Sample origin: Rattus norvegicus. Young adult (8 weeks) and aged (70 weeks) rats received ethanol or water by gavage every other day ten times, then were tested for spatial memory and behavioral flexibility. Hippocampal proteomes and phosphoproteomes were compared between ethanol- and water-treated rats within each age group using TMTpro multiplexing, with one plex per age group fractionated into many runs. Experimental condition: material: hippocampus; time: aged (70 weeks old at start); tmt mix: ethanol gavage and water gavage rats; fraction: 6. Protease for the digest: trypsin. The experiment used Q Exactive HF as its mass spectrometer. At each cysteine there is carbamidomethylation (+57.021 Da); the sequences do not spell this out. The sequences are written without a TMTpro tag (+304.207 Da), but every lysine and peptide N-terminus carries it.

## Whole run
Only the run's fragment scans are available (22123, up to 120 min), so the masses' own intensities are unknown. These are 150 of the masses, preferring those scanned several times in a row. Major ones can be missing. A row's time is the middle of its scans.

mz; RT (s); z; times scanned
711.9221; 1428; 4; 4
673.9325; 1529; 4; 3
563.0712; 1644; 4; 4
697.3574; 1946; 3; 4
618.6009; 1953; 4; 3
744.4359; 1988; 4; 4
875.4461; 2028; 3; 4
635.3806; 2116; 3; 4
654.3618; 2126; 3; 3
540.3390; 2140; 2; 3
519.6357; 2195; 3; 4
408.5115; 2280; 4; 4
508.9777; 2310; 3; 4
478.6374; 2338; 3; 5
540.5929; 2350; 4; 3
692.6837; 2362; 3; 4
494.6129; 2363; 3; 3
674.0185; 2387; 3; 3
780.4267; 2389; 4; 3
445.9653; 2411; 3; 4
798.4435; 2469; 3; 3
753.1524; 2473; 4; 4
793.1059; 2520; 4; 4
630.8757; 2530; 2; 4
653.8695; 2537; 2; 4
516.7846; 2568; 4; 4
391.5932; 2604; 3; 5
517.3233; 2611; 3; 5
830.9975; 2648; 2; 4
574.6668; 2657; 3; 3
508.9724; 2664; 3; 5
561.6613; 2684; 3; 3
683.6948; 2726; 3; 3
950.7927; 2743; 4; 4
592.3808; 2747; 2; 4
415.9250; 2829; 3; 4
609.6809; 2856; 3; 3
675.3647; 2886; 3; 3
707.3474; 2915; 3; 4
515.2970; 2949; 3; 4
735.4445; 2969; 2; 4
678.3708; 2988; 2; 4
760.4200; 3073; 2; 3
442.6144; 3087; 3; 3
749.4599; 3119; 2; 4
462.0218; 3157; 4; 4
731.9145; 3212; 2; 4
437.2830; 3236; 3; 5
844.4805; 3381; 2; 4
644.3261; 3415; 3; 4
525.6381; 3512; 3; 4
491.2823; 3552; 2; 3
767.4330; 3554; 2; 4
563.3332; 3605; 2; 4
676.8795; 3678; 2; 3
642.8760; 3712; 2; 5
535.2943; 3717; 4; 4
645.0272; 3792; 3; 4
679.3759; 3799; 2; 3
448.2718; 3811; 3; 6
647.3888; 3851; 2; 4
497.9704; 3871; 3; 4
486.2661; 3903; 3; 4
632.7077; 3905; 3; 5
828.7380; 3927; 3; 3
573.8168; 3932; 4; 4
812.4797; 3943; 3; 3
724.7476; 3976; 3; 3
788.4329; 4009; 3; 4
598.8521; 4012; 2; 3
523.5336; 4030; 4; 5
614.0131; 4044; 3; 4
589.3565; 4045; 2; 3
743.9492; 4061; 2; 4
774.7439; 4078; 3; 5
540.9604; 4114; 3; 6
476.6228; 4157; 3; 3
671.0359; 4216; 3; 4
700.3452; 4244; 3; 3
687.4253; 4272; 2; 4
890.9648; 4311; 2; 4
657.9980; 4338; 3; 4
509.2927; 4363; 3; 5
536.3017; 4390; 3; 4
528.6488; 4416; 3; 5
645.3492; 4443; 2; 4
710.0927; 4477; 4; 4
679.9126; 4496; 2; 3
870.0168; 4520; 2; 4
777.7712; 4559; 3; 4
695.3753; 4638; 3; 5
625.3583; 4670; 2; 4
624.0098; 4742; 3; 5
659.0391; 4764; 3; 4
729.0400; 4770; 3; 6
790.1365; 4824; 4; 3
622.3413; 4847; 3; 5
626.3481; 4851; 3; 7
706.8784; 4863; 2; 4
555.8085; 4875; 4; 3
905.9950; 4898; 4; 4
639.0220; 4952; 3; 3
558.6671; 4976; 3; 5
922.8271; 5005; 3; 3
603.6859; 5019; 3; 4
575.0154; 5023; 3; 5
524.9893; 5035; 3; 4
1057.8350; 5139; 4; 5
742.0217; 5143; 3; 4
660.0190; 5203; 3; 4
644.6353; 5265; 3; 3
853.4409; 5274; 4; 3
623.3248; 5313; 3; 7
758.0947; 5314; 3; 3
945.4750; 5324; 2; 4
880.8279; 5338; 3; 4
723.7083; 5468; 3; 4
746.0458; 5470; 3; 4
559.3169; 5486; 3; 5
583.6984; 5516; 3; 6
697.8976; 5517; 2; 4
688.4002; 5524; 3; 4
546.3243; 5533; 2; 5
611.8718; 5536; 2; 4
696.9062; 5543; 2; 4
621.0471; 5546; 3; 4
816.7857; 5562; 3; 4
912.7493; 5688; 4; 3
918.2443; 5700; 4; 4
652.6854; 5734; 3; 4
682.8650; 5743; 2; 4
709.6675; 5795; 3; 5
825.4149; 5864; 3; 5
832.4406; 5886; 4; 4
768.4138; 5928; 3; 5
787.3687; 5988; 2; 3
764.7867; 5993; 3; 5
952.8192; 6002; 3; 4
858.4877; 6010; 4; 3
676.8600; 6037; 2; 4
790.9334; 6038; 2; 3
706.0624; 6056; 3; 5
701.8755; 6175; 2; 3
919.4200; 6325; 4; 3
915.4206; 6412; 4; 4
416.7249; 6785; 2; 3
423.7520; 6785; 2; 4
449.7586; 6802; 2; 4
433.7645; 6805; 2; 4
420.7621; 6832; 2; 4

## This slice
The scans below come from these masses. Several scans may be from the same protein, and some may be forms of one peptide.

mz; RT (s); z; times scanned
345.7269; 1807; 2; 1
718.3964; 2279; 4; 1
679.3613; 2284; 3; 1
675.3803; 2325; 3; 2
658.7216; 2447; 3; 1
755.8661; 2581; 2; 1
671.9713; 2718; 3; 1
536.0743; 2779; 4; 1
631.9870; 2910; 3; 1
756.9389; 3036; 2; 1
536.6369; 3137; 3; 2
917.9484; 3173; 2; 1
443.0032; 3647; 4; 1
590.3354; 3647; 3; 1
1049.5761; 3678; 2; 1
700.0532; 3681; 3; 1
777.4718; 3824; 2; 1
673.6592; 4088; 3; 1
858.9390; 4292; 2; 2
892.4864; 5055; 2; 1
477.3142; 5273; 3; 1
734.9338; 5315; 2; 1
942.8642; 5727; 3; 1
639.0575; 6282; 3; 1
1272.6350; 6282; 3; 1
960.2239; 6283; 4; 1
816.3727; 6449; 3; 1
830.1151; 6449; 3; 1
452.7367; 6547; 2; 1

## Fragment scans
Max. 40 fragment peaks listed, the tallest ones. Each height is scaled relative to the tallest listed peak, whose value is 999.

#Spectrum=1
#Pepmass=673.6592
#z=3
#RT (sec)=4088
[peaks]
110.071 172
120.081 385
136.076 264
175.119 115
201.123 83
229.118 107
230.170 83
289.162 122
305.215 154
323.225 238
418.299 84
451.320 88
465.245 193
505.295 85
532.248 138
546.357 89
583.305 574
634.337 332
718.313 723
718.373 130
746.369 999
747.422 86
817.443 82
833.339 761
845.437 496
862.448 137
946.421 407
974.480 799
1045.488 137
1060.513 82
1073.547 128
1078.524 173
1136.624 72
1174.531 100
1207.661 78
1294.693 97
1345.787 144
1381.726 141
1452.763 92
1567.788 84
Peak assignments: 175.119 -> y1 +R; 289.162 -> y3 +GG; 532.248 -> y5 +NE; 718.313 -> y7 +GE; 833.339 -> y8 +D; 946.421 -> y9 +I; 1045.488 -> y10 +V; 1174.531 -> y11 +E; 583.305 -> b2 +YD; 746.369 -> b3 +Y; 845.437 -> b4 +V; 974.480 -> b5 +E; 1073.547 -> b6 +V; 718.373 -> a3; 817.443 -> a4; 201.123 -> int. VE-CO; 229.118 -> int. VE; 136.076 -> immonium Y; 305.215 -> intact tag
Peptide candidates:
  YDYVEVIDGENEGGR 99%

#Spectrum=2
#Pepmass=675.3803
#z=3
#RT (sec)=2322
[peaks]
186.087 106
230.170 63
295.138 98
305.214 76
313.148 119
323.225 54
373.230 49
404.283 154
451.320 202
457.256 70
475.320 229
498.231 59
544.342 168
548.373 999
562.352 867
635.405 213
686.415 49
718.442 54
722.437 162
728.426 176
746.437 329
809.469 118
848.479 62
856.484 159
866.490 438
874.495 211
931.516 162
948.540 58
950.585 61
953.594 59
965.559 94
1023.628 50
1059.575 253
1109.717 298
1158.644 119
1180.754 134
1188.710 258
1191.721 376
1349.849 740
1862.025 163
Peak assignments: 451.320 -> y1 +K; 548.373 -> y2 +P; 635.405 -> y3 +S; 722.437 -> y4 +S; 809.469 -> y5 +S; 866.490 -> y6 +G; 965.559 -> y7 +V; 404.283 -> b1 +V; 475.320 -> b2 +A; 562.352 -> b3 +S; 746.437 -> b5 +PS; 874.495 -> b6 +Q; 931.516 -> b7 +G; 1059.575 -> b8 +Q; 1158.644 -> b9 +V; 848.479 -> y6-H2O; 948.540 -> y7-NH3; 544.342 -> b3-H2O; 728.426 -> b5-H2O; 856.484 -> b6-H2O; 718.442 -> a5; 186.087 -> int. QG; 295.138 -> int. PSQ-H2O; 313.148 -> int. PSQ; 498.231 -> int. PSQGQ; 305.214 -> intact tag
Peptide candidates:
  VASPSQGQVGSSSPK 99%

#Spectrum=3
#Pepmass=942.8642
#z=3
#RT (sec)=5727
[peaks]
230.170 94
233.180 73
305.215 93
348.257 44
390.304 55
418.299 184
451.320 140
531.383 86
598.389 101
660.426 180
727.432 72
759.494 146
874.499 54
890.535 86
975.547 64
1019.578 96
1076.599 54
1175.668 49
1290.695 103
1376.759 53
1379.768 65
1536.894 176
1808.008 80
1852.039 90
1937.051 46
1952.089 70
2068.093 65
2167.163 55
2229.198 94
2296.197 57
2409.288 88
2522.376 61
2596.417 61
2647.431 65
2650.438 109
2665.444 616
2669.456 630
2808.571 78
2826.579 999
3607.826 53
Peak assignments: 451.320 -> y1 +K; 598.389 -> y2 +F; 727.432 -> y3 +E; 874.499 -> y4 +F; 975.547 -> y5 +T; 1536.894 -> y7 +KE; 1808.008 -> y10 +GVD; 1937.051 -> y11 +E; 2068.093 -> y12 +M; 2167.163 -> y13 +V; 2296.197 -> y14 +E; 2409.288 -> y15 +L; 418.299 -> b1 +L; 531.383 -> b2 +L; 660.426 -> b3 +E; 759.494 -> b4 +V; 890.535 -> b5 +M; 1019.578 -> b6 +E; 1076.599 -> b7 +G; 1175.668 -> b8 +V; 1290.695 -> b9 +D; 1852.039 -> b11 +KE; 2229.198 -> b14 +TFE; 390.304 -> a1; 2826.579 -> p; 305.215 -> intact tag
Peptide candidates:
  LLEVMEGVDKETFEFK 99%

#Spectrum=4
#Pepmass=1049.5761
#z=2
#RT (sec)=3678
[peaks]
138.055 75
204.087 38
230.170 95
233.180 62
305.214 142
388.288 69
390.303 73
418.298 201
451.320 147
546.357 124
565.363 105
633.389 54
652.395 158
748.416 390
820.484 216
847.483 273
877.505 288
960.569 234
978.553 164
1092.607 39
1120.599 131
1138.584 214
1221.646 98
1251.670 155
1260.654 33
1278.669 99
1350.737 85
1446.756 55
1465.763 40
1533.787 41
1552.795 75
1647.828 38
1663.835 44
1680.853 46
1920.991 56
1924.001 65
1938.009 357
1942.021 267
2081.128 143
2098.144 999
Peak assignments: 451.320 -> y1 +K; 565.363 -> y2 +N; 652.395 -> y3 +S; 820.484 -> y5 +PA; 877.505 -> y6 +G; 978.553 -> y7 +T; 1138.584 -> y8 +C; 1251.670 -> y9 +L; 1350.737 -> y10 +V; 1465.763 -> y11 +D; 1552.795 -> y12 +S; 1680.853 -> y13 +Q; 418.298 -> b1 +L; 546.357 -> b2 +Q; 633.389 -> b3 +S; 748.416 -> b4 +D; 847.483 -> b5 +V; 960.569 -> b6 +L; 1120.599 -> b7 +C; 1221.646 -> b8 +T; 1278.669 -> b9 +G; 1446.756 -> b11 +PA; 1533.787 -> b12 +S; 1647.828 -> b13 +N; 1663.835 -> y13-NH3; 1260.654 -> b9-H2O; 390.303 -> a1; 1092.607 -> a7; 2098.144 -> p; 305.214 -> intact tag
Peptide candidates:
  LQSDVLCTGPASNK 99%

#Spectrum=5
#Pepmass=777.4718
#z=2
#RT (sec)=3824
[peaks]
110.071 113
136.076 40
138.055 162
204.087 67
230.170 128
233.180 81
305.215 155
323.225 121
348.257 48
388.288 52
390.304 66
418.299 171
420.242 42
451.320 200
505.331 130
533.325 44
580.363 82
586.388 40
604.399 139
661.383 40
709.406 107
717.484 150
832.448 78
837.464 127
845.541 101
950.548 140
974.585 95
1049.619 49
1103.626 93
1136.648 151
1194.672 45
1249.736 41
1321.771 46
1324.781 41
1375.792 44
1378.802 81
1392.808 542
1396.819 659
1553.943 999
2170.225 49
Peak assignments: 451.320 -> y1 +K; 580.363 -> y2 +E; 709.406 -> y3 +E; 837.464 -> y4 +Q; 950.548 -> y5 +L; 1049.619 -> y6 +V; 1136.648 -> y7 +S; 418.299 -> b1 +L; 505.331 -> b2 +S; 604.399 -> b3 +V; 717.484 -> b4 +L; 845.541 -> b5 +Q; 974.585 -> b6 +E; 1103.626 -> b7 +E; 586.388 -> b3-H2O; 390.304 -> a1; 1553.943 -> p; 305.215 -> intact tag
Peptide candidates:
  LSVLQEEK 80%
  ISVLQEEK 15%
The I/L forms fit the peaks equally well.

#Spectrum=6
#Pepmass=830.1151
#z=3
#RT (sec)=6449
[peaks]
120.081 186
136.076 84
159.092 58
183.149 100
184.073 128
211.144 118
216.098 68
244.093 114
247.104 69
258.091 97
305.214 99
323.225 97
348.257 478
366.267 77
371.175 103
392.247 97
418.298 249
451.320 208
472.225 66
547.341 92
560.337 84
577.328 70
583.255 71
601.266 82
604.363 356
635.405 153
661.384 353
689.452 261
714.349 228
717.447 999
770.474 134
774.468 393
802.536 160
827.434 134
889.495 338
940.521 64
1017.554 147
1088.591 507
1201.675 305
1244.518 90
Peak assignments: 247.104 -> y2 +NN; 418.298 -> b1 +I; 604.363 -> b3 +GE; 661.384 -> b4 +G; 774.468 -> b5 +L; 889.495 -> b6 +D; 1017.554 -> b7 +Q; 1088.591 -> b8 +A; 1201.675 -> b9 +L; 244.093 -> int. GEG; 371.175 -> int. LPC; 472.225 -> int. PCLT; 601.266 -> int. PCLTE; 714.349 -> int. PCLTEL; 305.214 -> intact tag
Peptide candidates:
  IGEGLDQALPCLTELILTNN 90%

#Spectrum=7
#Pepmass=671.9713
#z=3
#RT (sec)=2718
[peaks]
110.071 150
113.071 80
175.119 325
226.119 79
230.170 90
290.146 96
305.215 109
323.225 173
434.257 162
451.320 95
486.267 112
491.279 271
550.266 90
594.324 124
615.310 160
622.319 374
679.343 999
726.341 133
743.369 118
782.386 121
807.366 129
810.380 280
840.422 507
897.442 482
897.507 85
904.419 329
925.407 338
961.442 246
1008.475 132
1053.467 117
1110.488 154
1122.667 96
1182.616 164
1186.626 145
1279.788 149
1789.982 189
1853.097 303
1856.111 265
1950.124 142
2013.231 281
Peak assignments: 175.119 -> y1 +R; 290.146 -> y2 +D; 550.266 -> y4 +M[Oxidation]I; 807.366 -> y6 +QE; 904.419 -> y7 +P; 961.442 -> y8 +G; 434.257 -> b1 +E; 491.279 -> b2 +G; 622.319 -> b3 +M; 679.343 -> b4 +G; 810.380 -> b5 +M; 925.407 -> b6 +D; 1053.467 -> b7 +Q; 1110.488 -> b8 +G; 486.267 -> y4-CH4SO; 615.310 -> y5-CH4SO; 743.369 -> y6-CH4SO; 840.422 -> y7-CH4SO; 897.442 -> y8-CH4SO; 594.324 -> a3; 782.386 -> a5; 226.119 -> int. PQ; 305.215 -> intact tag
Peptide candidates:
  EGMGMDQGPQEM[Oxidation]IDR 99%

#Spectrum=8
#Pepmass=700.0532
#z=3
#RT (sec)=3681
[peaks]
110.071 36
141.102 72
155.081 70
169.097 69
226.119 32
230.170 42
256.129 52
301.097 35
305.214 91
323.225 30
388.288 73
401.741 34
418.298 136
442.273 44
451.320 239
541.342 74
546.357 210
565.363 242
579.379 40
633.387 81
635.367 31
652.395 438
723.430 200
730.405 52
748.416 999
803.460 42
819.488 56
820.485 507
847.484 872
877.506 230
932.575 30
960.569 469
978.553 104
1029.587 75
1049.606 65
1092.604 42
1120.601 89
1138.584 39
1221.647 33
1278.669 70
Same neutral mass as scan 4, at another charge and at about the same time. The peaks in common include scan 4's b9, y1, y2, y3, y5, y6, y7 and y8.
Peak assignments: 451.320 -> y1 +K; 565.363 -> y2 +N; 652.395 -> y3 +S; 723.430 -> y4 +A; 820.485 -> y5 +P; 877.506 -> y6 +G; 978.553 -> y7 +T; 1138.584 -> y8 +C; 418.298 -> b1 +L; 546.357 -> b2 +Q; 633.387 -> b3 +S; 748.416 -> b4 +D; 847.484 -> b5 +V; 960.569 -> b6 +L; 1120.601 -> b7 +C; 1221.647 -> b8 +T; 1278.669 -> b9 +G; 635.367 -> y3-NH3; 803.460 -> y5-NH3; 401.741 -> y5-H2O^2; 730.405 -> b4-H2O; 819.488 -> a5; 932.575 -> a6; 1092.604 -> a7; 141.102 -> int. PA-CO; 155.081 -> int. GP; 169.097 -> int. PA; 226.119 -> int. GPA; 256.129 -> int. TGP; 305.214 -> intact tag
Peptide candidates:
  LQSDVLCTGPASNK 99%

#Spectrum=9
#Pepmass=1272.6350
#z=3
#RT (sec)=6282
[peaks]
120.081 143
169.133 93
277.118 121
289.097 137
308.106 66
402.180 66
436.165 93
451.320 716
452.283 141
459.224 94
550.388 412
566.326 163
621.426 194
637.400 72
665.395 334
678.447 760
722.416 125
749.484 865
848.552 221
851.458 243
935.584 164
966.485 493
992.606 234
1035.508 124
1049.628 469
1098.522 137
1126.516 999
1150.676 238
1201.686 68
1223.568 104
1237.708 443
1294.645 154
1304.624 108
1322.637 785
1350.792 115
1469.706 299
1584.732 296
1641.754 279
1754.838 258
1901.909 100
Peak assignments: 451.320 -> y1 +K; 550.388 -> y2 +V; 621.426 -> y3 +A; 678.447 -> y4 +G; 749.484 -> y5 +A; 848.552 -> y6 +V; 935.584 -> y7 +S; 992.606 -> y8 +G; 1049.628 -> y9 +G; 1150.676 -> y10 +T; 1237.708 -> y11 +S; 1350.792 -> y12 +L; 452.283 -> b1 +F; 566.326 -> b2 +N; 665.395 -> b3 +V; 722.416 -> b4 +G; 851.458 -> b5 +E; 966.485 -> b6 +D; 1126.516 -> b7 +C; 1223.568 -> b8 +P; 1322.637 -> b9 +V; 1469.706 -> b10 +F; 1584.732 -> b11 +D; 1641.754 -> b12 +G; 1754.838 -> b13 +L; 1901.909 -> b14 +F; 1304.624 -> b9-H2O; 637.400 -> a3; 1098.522 -> a7; 1294.645 -> a9; 277.118 -> int. FE; 289.097 -> int. CQ; 308.106 -> int. FC; 402.180 -> int. CQL; 436.165 -> int. FCQ; 459.224 -> int. PVFD; 120.081 -> immonium F
Peptide candidates:
  FNVGEDCPVFDGLFEFCQLSTGGSVAGAVK 99%

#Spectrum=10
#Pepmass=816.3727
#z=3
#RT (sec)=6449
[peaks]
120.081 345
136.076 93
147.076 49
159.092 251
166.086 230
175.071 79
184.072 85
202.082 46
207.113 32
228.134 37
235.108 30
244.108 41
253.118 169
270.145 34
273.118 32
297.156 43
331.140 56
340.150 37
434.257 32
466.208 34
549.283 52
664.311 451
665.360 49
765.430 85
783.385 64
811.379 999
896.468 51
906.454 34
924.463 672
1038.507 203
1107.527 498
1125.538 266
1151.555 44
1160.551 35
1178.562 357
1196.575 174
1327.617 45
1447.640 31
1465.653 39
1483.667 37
Peak assignments: 166.086 -> y1 +F; 253.118 -> y2 +S; 340.150 -> y3 +S; 434.257 -> b1 +E; 549.283 -> b2 +D; 664.311 -> b3 +D; 811.379 -> b4 +F; 924.463 -> b5 +L; 1038.507 -> b6 +N; 1125.538 -> b7 +S; 1196.575 -> b8 +A; 1327.617 -> b9 +M; 235.108 -> y2-H2O; 906.454 -> b5-H2O; 1107.527 -> b7-H2O; 1178.562 -> b8-H2O; 1483.667 -> b11-H2O; 783.385 -> a4; 896.468 -> a5; 147.076 -> int. SS-CO; 175.071 -> int. SS; 184.072 -> int. NS-H2O; 202.082 -> int. NS; 228.134 -> int. LN; 244.108 -> int. GW; 273.118 -> int. NSA; 331.140 -> int. SGW; 120.081 -> immonium F; 136.076 -> immonium Y; 159.092 -> immonium W
Peptide candidates:
  EDDFLNSAMSSLYSGWSSF 99%

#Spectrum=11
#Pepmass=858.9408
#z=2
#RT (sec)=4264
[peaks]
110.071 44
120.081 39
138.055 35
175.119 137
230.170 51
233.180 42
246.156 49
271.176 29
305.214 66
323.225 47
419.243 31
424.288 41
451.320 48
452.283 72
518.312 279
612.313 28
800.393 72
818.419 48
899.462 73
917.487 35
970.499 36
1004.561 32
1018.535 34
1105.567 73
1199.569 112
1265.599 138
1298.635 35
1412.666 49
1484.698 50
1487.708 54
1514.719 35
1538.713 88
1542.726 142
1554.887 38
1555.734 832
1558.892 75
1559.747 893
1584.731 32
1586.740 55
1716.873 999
Peak assignments: 175.119 -> y1 +R; 419.243 -> y3 +ML; 518.312 -> y4 +V; 818.419 -> y7 +AND; 917.487 -> y8 +V; 1018.535 -> y9 +T; 1105.567 -> y10 +S; 1265.599 -> y11 +C; 452.283 -> b1 +F; 612.313 -> b2 +C; 800.393 -> b4 +ST; 899.462 -> b5 +V; 970.499 -> b6 +A; 1199.569 -> b8 +ND; 1298.635 -> b9 +V; 271.176 -> y2-NH3; 424.288 -> a1; 1716.873 -> p; 120.081 -> immonium F; 305.214 -> intact tag
Peptide candidates:
  FCSTVANDVMLR 99%

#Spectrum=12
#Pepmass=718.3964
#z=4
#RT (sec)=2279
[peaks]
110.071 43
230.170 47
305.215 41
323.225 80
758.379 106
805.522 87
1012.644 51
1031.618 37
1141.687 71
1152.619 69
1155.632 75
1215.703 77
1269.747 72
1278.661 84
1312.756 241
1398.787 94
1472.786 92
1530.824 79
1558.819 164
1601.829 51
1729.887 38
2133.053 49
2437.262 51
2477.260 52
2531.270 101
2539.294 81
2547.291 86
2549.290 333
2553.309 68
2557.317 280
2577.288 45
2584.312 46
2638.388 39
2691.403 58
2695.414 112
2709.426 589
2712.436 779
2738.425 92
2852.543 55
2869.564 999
Peak assignments: 805.522 -> y4; 1031.618 -> y6 +PE; 1215.703 -> y8 +PS; 1312.756 -> y9 +P; 1472.786 -> y10 +C; 1601.829 -> y11 +E; 1729.887 -> y12 +Q; 1012.644 -> b3 +KFQ; 1141.687 -> b4 +E; 1269.747 -> b5 +Q; 1398.787 -> b6 +E; 1558.819 -> b7 +C; 1530.824 -> a7; 305.215 -> intact tag
Peptide candidates:
  KFQEQECPPSPEPTRK 99%

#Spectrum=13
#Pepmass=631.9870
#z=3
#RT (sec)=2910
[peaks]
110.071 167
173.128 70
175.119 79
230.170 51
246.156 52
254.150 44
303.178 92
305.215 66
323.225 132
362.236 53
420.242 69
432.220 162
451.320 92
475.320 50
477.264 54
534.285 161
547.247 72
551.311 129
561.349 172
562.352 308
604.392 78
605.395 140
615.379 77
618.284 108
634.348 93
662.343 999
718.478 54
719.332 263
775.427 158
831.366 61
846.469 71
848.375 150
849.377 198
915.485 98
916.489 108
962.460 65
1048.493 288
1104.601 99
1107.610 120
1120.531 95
Peak assignments: 175.119 -> y1 +R; 303.178 -> y2 +Q; 432.220 -> y3 +E; 547.247 -> y4 +D; 618.284 -> y5 +A; 719.332 -> y6 +T; 848.375 -> y7 +E; 1048.493 -> y9 +SI; 420.242 -> b1 +D; 477.264 -> b2 +G; 534.285 -> b3 +G; 662.343 -> b4 +Q; 775.427 -> b5 +L; 846.469 -> b6 +A; 915.485 -> b7-H2O; 634.348 -> a4; 305.215 -> intact tag; 916.489 -> b7-H2O 13C
Peptide candidates:
  DGGQLASIETADEQR 99%

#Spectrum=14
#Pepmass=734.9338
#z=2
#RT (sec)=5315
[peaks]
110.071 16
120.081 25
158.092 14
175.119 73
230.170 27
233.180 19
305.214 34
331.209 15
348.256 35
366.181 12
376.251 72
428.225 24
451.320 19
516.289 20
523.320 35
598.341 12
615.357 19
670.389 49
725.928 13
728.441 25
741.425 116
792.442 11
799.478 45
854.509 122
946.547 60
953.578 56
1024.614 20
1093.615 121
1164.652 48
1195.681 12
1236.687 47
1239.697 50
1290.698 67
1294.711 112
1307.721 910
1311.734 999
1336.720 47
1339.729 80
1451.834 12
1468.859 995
Peak assignments: 175.119 -> y1 +R; 331.209 -> y3 +GV; 516.289 -> y5 +AN; 615.357 -> y6 +V; 728.441 -> y7 +L; 799.478 -> y8 +A; 946.547 -> y9 +F; 1093.615 -> y10 +F; 376.251 -> b1 +A; 523.320 -> b2 +F; 670.389 -> b3 +F; 741.425 -> b4 +A; 854.509 -> b5 +L; 953.578 -> b6 +V; 1024.614 -> b7 +A; 1195.681 -> b9 +NG; 158.092 -> y1-NH3; 428.225 -> y4-NH3; 348.256 -> a1; 725.928 -> p-H2O^2; 1468.859 -> p; 366.181 -> int. FFA; 120.081 -> immonium F; 305.214 -> intact tag
Peptide candidates:
  AFFALVANGVR 99%

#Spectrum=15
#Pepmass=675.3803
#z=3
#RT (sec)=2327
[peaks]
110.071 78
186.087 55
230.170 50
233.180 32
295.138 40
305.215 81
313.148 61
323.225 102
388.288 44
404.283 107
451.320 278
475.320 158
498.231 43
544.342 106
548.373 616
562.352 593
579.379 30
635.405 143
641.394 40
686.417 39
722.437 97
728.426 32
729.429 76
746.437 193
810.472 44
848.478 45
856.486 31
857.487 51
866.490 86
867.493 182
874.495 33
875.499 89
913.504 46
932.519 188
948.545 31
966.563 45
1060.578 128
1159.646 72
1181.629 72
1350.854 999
Same precursor as scan 2 and at about the same time. The peaks in common include that scan's b3, b5, b6, y1, y2, y3, y4 and y6.
Peak assignments: 451.320 -> y1 +K; 548.373 -> y2 +P; 635.405 -> y3 +S; 722.437 -> y4 +S; 866.490 -> y6 +GS; 404.283 -> b1 +V; 475.320 -> b2 +A; 562.352 -> b3 +S; 746.437 -> b5 +PS; 874.495 -> b6 +Q; 848.478 -> y6-H2O; 544.342 -> b3-H2O; 641.394 -> b4-H2O; 728.426 -> b5-H2O; 856.486 -> b6-H2O; 913.504 -> b7-H2O; 186.087 -> int. QG; 295.138 -> int. PSQ-H2O; 313.148 -> int. PSQ; 498.231 -> int. PSQGQ; 305.215 -> intact tag
Peptide candidates:
  VASPSQGQVGSSSPK 99%

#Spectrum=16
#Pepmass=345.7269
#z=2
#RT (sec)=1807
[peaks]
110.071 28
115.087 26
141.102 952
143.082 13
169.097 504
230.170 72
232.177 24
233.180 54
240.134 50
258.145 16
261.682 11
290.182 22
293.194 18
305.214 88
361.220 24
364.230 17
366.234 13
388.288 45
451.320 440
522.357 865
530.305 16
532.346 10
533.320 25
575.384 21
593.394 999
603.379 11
Peak assignments: -
Peptide candidates: not identified

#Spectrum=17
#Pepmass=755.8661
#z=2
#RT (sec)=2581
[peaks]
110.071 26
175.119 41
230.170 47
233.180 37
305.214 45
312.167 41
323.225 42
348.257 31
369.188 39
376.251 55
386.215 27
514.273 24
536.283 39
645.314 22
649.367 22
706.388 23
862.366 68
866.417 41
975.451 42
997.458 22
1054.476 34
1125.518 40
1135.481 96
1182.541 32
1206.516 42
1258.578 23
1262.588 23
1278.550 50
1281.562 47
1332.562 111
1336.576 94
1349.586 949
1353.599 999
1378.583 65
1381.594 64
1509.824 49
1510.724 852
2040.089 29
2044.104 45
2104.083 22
Peak assignments: 175.119 -> y1 +R; 386.215 -> y4 +GPG; 514.273 -> y6 +GA; 645.314 -> y7 +M; 862.366 -> y9 +GC; 975.451 -> y10 +L; 1135.481 -> y11 +C; 376.251 -> b1 +A; 536.283 -> b2 +C; 649.367 -> b3 +L; 706.388 -> b4 +G; 866.417 -> b5 +C; 997.458 -> b6 +M; 1054.476 -> b7 +G; 1125.518 -> b8 +A; 1182.541 -> b9 +G; 312.167 -> y3-NH3; 369.188 -> y4-NH3; 348.257 -> a1; 1510.724 -> p; 305.214 -> intact tag
Peptide candidates:
  ACLGCMGAGPGR 99%

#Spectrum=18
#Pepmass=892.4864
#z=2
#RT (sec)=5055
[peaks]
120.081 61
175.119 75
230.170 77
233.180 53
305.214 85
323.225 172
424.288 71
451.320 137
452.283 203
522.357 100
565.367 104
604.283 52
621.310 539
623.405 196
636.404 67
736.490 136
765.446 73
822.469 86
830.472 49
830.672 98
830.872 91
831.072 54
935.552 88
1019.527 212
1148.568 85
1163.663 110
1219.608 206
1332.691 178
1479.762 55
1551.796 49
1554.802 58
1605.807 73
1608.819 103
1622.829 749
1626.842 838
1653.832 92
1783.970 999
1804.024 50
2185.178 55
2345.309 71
Peak assignments: 175.119 -> y1 +R; 621.310 -> y6; 1019.527 -> y10; 1148.568 -> y11 +E; 1219.608 -> y12 +A; 1332.691 -> y13 +I; 452.283 -> b1 +F; 565.367 -> b2 +I; 636.404 -> b3 +A; 765.446 -> b4 +E; 822.469 -> b5 +G; 935.552 -> b6 +I; 1163.663 -> b8 +ID; 604.283 -> y6-NH3; 424.288 -> a1; 1783.970 -> p; 120.081 -> immonium F; 305.214 -> intact tag
Peptide candidates:
  FIAEGIIDQGGGFR 99%

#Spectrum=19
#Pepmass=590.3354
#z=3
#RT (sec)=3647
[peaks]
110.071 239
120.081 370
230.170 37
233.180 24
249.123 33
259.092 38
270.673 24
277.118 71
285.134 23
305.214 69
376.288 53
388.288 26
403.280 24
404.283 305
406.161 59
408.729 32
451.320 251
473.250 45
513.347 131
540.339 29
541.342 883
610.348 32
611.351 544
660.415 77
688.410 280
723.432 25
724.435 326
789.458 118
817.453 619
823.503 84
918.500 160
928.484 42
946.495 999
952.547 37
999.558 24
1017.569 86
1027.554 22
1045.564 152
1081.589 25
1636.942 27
Peak assignments: 451.320 -> y1 +K; 611.351 -> y2 +C; 724.435 -> y3 +L; 823.503 -> y4 +V; 952.547 -> y5 +E; 1081.589 -> y6 +E; 404.283 -> b1 +V; 541.342 -> b2 +H; 688.410 -> b3 +F; 817.453 -> b4 +E; 946.495 -> b5 +E; 1045.564 -> b6 +V; 928.484 -> b5-H2O; 1027.554 -> b6-H2O; 376.288 -> a1; 513.347 -> a2; 660.415 -> a3; 789.458 -> a4; 918.500 -> a5; 1017.569 -> a6; 249.123 -> int. FE-CO; 259.092 -> int. EE; 277.118 -> int. FE; 285.134 -> int. HF; 406.161 -> int. FEE; 110.071 -> immonium H; 120.081 -> immonium F; 305.214 -> intact tag
Peptide candidates:
  VHFEEVLCK 99%

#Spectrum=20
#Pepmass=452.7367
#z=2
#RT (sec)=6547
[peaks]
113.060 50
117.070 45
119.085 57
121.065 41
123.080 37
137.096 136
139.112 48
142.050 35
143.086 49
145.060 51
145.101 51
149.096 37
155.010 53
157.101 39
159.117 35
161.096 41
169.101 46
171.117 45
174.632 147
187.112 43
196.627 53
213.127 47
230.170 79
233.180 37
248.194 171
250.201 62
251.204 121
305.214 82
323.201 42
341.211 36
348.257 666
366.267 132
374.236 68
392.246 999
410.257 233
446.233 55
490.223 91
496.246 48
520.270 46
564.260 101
Peak assignments: -
Peptide candidates: unidentified

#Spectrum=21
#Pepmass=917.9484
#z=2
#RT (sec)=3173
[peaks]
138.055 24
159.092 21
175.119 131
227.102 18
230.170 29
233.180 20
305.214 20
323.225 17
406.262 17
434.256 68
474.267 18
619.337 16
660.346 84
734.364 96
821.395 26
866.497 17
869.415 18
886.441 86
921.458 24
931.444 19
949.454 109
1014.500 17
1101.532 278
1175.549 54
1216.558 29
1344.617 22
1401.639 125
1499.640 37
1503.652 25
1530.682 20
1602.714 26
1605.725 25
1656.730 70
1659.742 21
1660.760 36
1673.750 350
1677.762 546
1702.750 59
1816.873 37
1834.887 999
Peak assignments: 175.119 -> y1 +R; 474.267 -> y4 +ALD; 660.346 -> y5 +W; 886.441 -> y7 +PE; 1014.500 -> y8 +Q; 1101.532 -> y9 +S; 1216.558 -> y10 +D; 1344.617 -> y12 +GA; 1401.639 -> y13 +G; 434.256 -> b1 +E; 619.337 -> b4 +GGA; 734.364 -> b5 +D; 821.395 -> b6 +S; 949.454 -> b7 +Q; 1175.549 -> b9 +PE; 869.415 -> y7-NH3; 931.444 -> b7-H2O; 406.262 -> a1; 921.458 -> a7; 1834.887 -> p; 159.092 -> immonium W; 305.214 -> intact tag
Peptide candidates:
  EGGADSQPEWALDR 99%

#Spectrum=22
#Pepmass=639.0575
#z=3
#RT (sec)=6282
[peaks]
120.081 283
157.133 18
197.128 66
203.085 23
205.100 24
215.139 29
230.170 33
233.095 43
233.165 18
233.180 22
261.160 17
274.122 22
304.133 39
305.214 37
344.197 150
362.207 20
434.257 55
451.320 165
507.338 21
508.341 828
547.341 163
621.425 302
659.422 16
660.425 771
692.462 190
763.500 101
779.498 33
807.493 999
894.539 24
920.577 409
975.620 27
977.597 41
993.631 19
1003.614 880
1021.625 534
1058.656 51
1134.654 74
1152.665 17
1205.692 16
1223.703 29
Peak assignments: 451.320 -> y1 +K; 508.341 -> y2 +G; 621.425 -> y3 +L; 692.462 -> y4 +A; 763.500 -> y5 +A; 894.539 -> y6 +M; 434.257 -> b1 +E; 547.341 -> b2 +I; 660.425 -> b3 +L; 807.493 -> b4 +F; 920.577 -> b5 +L; 1021.625 -> b6 +T; 1152.665 -> b7 +M; 1223.703 -> b8 +A; 1003.614 -> b6-H2O; 1134.654 -> b7-H2O; 1205.692 -> b8-H2O; 779.498 -> a4; 993.631 -> a6; 197.128 -> int. LT-H2O; 203.085 -> int. MA; 205.100 -> int. TM-CO; 215.139 -> int. LT; 233.095 -> int. TM; 233.165 -> int. LF-CO; 261.160 -> int. LF; 274.122 -> int. MAA; 304.133 -> int. TMA; 344.197 -> int. FLT-H2O; 362.207 -> int. FLT; 120.081 -> immonium F; 305.214 -> intact tag
Peptide candidates:
  EILFLTMAALGK 99%

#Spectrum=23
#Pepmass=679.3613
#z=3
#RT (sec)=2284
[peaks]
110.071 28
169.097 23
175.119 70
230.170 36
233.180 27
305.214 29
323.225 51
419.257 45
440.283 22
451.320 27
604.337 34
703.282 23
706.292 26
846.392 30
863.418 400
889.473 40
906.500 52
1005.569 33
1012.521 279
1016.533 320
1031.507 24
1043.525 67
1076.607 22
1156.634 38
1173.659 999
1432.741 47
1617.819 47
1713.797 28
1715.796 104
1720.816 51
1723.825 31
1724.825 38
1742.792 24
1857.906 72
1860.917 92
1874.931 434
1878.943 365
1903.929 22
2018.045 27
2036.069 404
Peak assignments: -
Peptide candidates: not identified

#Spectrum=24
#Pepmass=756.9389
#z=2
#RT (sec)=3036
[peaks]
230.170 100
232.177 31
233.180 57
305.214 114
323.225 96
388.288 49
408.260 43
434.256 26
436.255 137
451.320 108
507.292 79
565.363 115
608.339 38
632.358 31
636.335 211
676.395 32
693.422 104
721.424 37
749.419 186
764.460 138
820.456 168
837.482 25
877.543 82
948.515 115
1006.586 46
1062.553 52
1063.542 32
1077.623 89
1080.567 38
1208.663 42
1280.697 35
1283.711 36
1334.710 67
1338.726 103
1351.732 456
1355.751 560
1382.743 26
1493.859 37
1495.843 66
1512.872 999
Peak assignments: 451.320 -> y1 +K; 565.363 -> y2 +N; 693.422 -> y3 +Q; 764.460 -> y4 +A; 877.543 -> y5 +L; 1006.586 -> y6 +E; 1077.623 -> y7 +A; 436.255 -> b1 +M; 507.292 -> b2 +A; 636.335 -> b3 +E; 749.419 -> b4 +L; 820.456 -> b5 +A; 948.515 -> b6 +Q; 1062.553 -> b7 +N; 676.395 -> y3-NH3; 408.260 -> a1; 608.339 -> a3; 721.424 -> a4; 1512.872 -> p; 305.214 -> intact tag
Peptide candidates:
  MAELAQNK 99%

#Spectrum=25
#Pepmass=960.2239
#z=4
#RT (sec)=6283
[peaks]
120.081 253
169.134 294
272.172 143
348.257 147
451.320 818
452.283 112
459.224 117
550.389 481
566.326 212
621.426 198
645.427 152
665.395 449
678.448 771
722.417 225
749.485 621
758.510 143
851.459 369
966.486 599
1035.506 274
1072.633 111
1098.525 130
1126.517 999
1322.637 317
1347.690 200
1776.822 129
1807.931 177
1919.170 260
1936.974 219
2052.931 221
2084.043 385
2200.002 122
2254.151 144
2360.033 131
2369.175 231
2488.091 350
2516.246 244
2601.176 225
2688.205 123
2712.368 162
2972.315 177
Against scan 9, this peptide measures about 21.98 Da heavier. Recurring here: scan 9's b6, b7, b9, y1, y2, y3, y4 and y5.
Peak assignments: 451.320 -> y1 +K; 550.389 -> y2 +V; 621.426 -> y3 +A; 678.448 -> y4 +G; 749.485 -> y5 +A; 1936.974 -> y16; 2084.043 -> y17 +F; 2254.151 -> y19 +GL; 2369.175 -> y20 +D; 2516.246 -> y21 +F; 2712.368 -> y23 +PV; 452.283 -> b1 +F; 566.326 -> b2 +N; 665.395 -> b3 +V; 722.417 -> b4 +G; 851.459 -> b5 +E; 966.486 -> b6 +D; 1126.517 -> b7 +C; 1322.637 -> b9 +PV; 2052.931 -> b15; 2200.002 -> b16 +F; 2360.033 -> b17 +C; 2488.091 -> b18 +Q; 2601.176 -> b19 +L; 2688.205 -> b20 +S; 1347.690 -> y23-H2O^2; 2972.315 -> b24-H2O; 1098.525 -> a7; 459.224 -> int. PVFD; 120.081 -> immonium F
Peptide candidates:
  FNVGEDCPVFDGLFEFCQLSTGGSVAGAVK and a sodium ion in place of a proton (+21.982 Da), position not fixed by the fragments 90%

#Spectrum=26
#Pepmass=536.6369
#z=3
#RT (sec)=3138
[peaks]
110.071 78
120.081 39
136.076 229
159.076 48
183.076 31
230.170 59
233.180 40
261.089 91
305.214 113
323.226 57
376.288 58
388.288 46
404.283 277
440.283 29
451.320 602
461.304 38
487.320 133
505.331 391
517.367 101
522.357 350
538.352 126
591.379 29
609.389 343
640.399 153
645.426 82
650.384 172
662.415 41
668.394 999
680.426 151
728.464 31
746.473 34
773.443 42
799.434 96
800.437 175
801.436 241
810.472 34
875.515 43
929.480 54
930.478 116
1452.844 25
Peak assignments: 451.320 -> y1 +K; 522.357 -> y2 +A; 609.389 -> y3 +S; 680.426 -> y4 +A; 404.283 -> b1 +V; 505.331 -> b2 +T; 668.394 -> b3 +Y; 799.434 -> b4 +M; 591.379 -> y3-H2O; 662.415 -> y4-H2O; 487.320 -> b2-H2O; 650.384 -> b3-H2O; 376.288 -> a1; 640.399 -> a3; 159.076 -> int. AS; 261.089 -> int. ME; 136.076 -> immonium Y; 305.214 -> intact tag
Peptide candidates:
  VTYMEASAK 99%

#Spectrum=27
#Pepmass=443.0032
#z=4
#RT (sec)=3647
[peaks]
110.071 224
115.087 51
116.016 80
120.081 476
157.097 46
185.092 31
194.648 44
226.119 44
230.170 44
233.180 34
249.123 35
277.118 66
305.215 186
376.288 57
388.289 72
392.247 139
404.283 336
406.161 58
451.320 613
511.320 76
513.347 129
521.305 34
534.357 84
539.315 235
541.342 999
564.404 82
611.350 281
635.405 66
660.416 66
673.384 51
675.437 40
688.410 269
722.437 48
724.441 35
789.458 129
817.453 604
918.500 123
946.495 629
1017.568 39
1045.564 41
The same neutral mass as scan 19, in a different charge state and at about the same time. Shared peaks include that scan's b2, b3, b4, b5, b6, y1, y2 and y3.
Peak assignments: 451.320 -> y1 +K; 611.350 -> y2 +C; 724.441 -> y3 +L; 404.283 -> b1 +V; 541.342 -> b2 +H; 688.410 -> b3 +F; 817.453 -> b4 +E; 946.495 -> b5 +E; 1045.564 -> b6 +V; 376.288 -> a1; 513.347 -> a2; 660.416 -> a3; 789.458 -> a4; 918.500 -> a5; 1017.568 -> a6; 249.123 -> int. FE-CO; 277.118 -> int. FE; 406.161 -> int. FEE; 110.071 -> immonium H; 120.081 -> immonium F; 305.215 -> intact tag
Peptide candidates:
  VHFEEVLCK 99%

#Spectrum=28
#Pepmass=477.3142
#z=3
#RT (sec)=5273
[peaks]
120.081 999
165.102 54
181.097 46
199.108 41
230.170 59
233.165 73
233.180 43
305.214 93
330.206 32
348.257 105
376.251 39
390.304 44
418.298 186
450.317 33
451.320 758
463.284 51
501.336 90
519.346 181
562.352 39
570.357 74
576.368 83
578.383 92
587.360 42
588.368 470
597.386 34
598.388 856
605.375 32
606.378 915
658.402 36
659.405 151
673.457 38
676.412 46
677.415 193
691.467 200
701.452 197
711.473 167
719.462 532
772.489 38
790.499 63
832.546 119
Peak assignments: 451.320 -> y1 +K; 598.388 -> y2 +F; 711.473 -> y3 +L; 418.298 -> b1 +L; 519.346 -> b2 +T; 606.378 -> b3 +S; 719.462 -> b4 +I; 832.546 -> b5 +L; 501.336 -> b2-H2O; 588.368 -> b3-H2O; 701.452 -> b4-H2O; 390.304 -> a1; 578.383 -> a3; 691.467 -> a4; 120.081 -> immonium F; 305.214 -> intact tag
Peptide candidates:
  LTSILFK 99%

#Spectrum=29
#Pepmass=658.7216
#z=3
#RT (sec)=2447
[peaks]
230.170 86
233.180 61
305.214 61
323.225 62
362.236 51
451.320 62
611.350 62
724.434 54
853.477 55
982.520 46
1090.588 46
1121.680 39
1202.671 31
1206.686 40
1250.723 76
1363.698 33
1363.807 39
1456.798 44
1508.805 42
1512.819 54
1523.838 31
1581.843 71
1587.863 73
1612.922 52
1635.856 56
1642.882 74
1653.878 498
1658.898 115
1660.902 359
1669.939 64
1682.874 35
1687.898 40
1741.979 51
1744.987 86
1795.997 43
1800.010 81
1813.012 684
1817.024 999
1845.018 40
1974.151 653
Peak assignments: 451.320 -> y1 +K; 611.350 -> y2 +C; 724.434 -> y3 +L; 853.477 -> y4 +E; 982.520 -> y5 +E; 1612.922 -> y8 +PTK; 362.236 -> b1 +G; 1121.680 -> b5; 1250.723 -> b6 +E; 1363.807 -> b7 +L; 1523.838 -> b8 +C; 1974.151 -> p; 305.214 -> intact tag
Peptide candidates:
  GPTKEELCK 90%

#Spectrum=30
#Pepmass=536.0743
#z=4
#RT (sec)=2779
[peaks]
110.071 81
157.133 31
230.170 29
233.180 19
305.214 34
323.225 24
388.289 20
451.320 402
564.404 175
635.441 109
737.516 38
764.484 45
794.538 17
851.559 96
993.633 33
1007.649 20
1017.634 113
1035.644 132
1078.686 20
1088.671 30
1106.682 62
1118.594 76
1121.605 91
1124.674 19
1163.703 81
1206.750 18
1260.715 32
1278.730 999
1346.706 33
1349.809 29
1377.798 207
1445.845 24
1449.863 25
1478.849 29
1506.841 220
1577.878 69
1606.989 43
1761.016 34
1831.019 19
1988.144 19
Peak assignments: 451.320 -> y1 +K; 564.404 -> y2 +I; 635.441 -> y3 +A; 764.484 -> y4 +E; 737.516 -> b1 +K; 794.538 -> b2 +G; 851.559 -> b3 +G; 1035.644 -> b5 +PS; 1106.682 -> b6 +A; 1163.703 -> b7 +G; 1278.730 -> b8 +D; 1377.798 -> b9 +V; 1506.841 -> b10 +E; 1577.878 -> b11 +A; 1017.634 -> b5-H2O; 1088.671 -> b6-H2O; 1260.715 -> b8-H2O; 1007.649 -> a5; 1078.686 -> a6; 1349.809 -> a9; 1478.849 -> a10; 305.214 -> intact tag
Peptide candidates:
  KGGPSAGDVEAIK 99%

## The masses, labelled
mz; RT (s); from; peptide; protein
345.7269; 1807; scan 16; no label; -
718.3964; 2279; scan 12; KFQEQECPPSPEPTRK; Rras2
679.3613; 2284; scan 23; no label; -
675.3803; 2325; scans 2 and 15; VASPSQGQVGSSSPK; Pkp4
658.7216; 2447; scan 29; GPTKEELCK; Niban2
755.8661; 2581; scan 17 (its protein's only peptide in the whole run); ACLGCMGAGPGR; Creld1 (rests on one peptide)
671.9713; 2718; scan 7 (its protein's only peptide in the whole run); EGMGMDQGPQEM[Oxidation]IDR; Madd (rests on one peptide)
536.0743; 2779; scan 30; KGGPSAGDVEAIK; RCG24640, isoform CRA_d (A6JBN9)
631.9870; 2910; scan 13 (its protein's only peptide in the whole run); DGGQLASIETADEQR; Layn (rests on one peptide)
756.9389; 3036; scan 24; MAELAQNK; Sptbn4
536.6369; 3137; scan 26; VTYMEASAK; Rras2
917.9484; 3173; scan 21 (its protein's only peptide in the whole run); EGGADSQPEWALDR; P4htm (rests on one peptide)
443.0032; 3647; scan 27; VHFEEVLCK; Niban2
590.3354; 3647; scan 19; VHFEEVLCK; Niban2
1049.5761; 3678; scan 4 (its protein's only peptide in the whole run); LQSDVLCTGPASNK; Dennd5a (rests on one peptide)
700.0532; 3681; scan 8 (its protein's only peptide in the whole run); LQSDVLCTGPASNK; Dennd5a (rests on one peptide)
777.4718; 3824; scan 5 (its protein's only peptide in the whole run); LSVLQEEK (I or L uncertain); Kank2 (rests on one peptide)
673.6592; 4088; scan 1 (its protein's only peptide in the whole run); YDYVEVIDGENEGGR; Nrp1 (rests on one peptide)
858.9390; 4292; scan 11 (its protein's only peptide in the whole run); FCSTVANDVMLR; Neto1 (rests on one peptide)
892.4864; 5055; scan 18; FIAEGIIDQGGGFR; Hectd3
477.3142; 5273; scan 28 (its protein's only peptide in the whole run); LTSILFK; Diaph2 (rests on one peptide)
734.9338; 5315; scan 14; AFFALVANGVR; Prkag2
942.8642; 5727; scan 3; LLEVMEGVDKETFEFK; Hectd3
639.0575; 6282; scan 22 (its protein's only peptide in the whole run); EILFLTMAALGK; Dennd4b (rests on one peptide)
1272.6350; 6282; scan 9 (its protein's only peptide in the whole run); FNVGEDCPVFDGLFEFCQLSTGGSVAGAVK; Hdac2 (rests on one peptide)
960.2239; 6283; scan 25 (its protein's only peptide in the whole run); FNVGEDCPVFDGLFEFCQLSTGGSVAGAVK with a sodium ion in place of a proton (+21.982 Da); the site is not settled; Hdac2 (rests on one peptide)
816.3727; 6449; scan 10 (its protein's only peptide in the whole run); EDDFLNSAMSSLYSGWSSF; Arfgap1 (rests on one peptide)
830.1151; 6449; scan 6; IGEGLDQALPCLTELILTNN; RCG24640, isoform CRA_d (A6JBN9)
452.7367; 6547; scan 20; no label; -

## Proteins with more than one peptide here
- Scans 3 and 18: 2 peptides of E3 ubiquitin-protein ligase HECTD3 (Hectd3, F1LVZ9). These scans cover residues 532-545 and 648-663 of its 861 residues.
- Scans 6 and 30: 2 peptides of RCG24640, isoform CRA_d (rCG_24640, A6JBN9). These scans cover residues 79-98 and 193-205 of its 230 residues.
- Scans 12 and 26: 2 peptides of RCG40097 (Rras2, F7ESH4). These scans cover residues 151-159 and 177-192 of its 204 residues.
- Scans 19, 27 and 29: 2 peptides of Protein Niban 2 (Niban2, B4F7E8). These scans cover residues 285-293 and 459-467 of its 747 residues.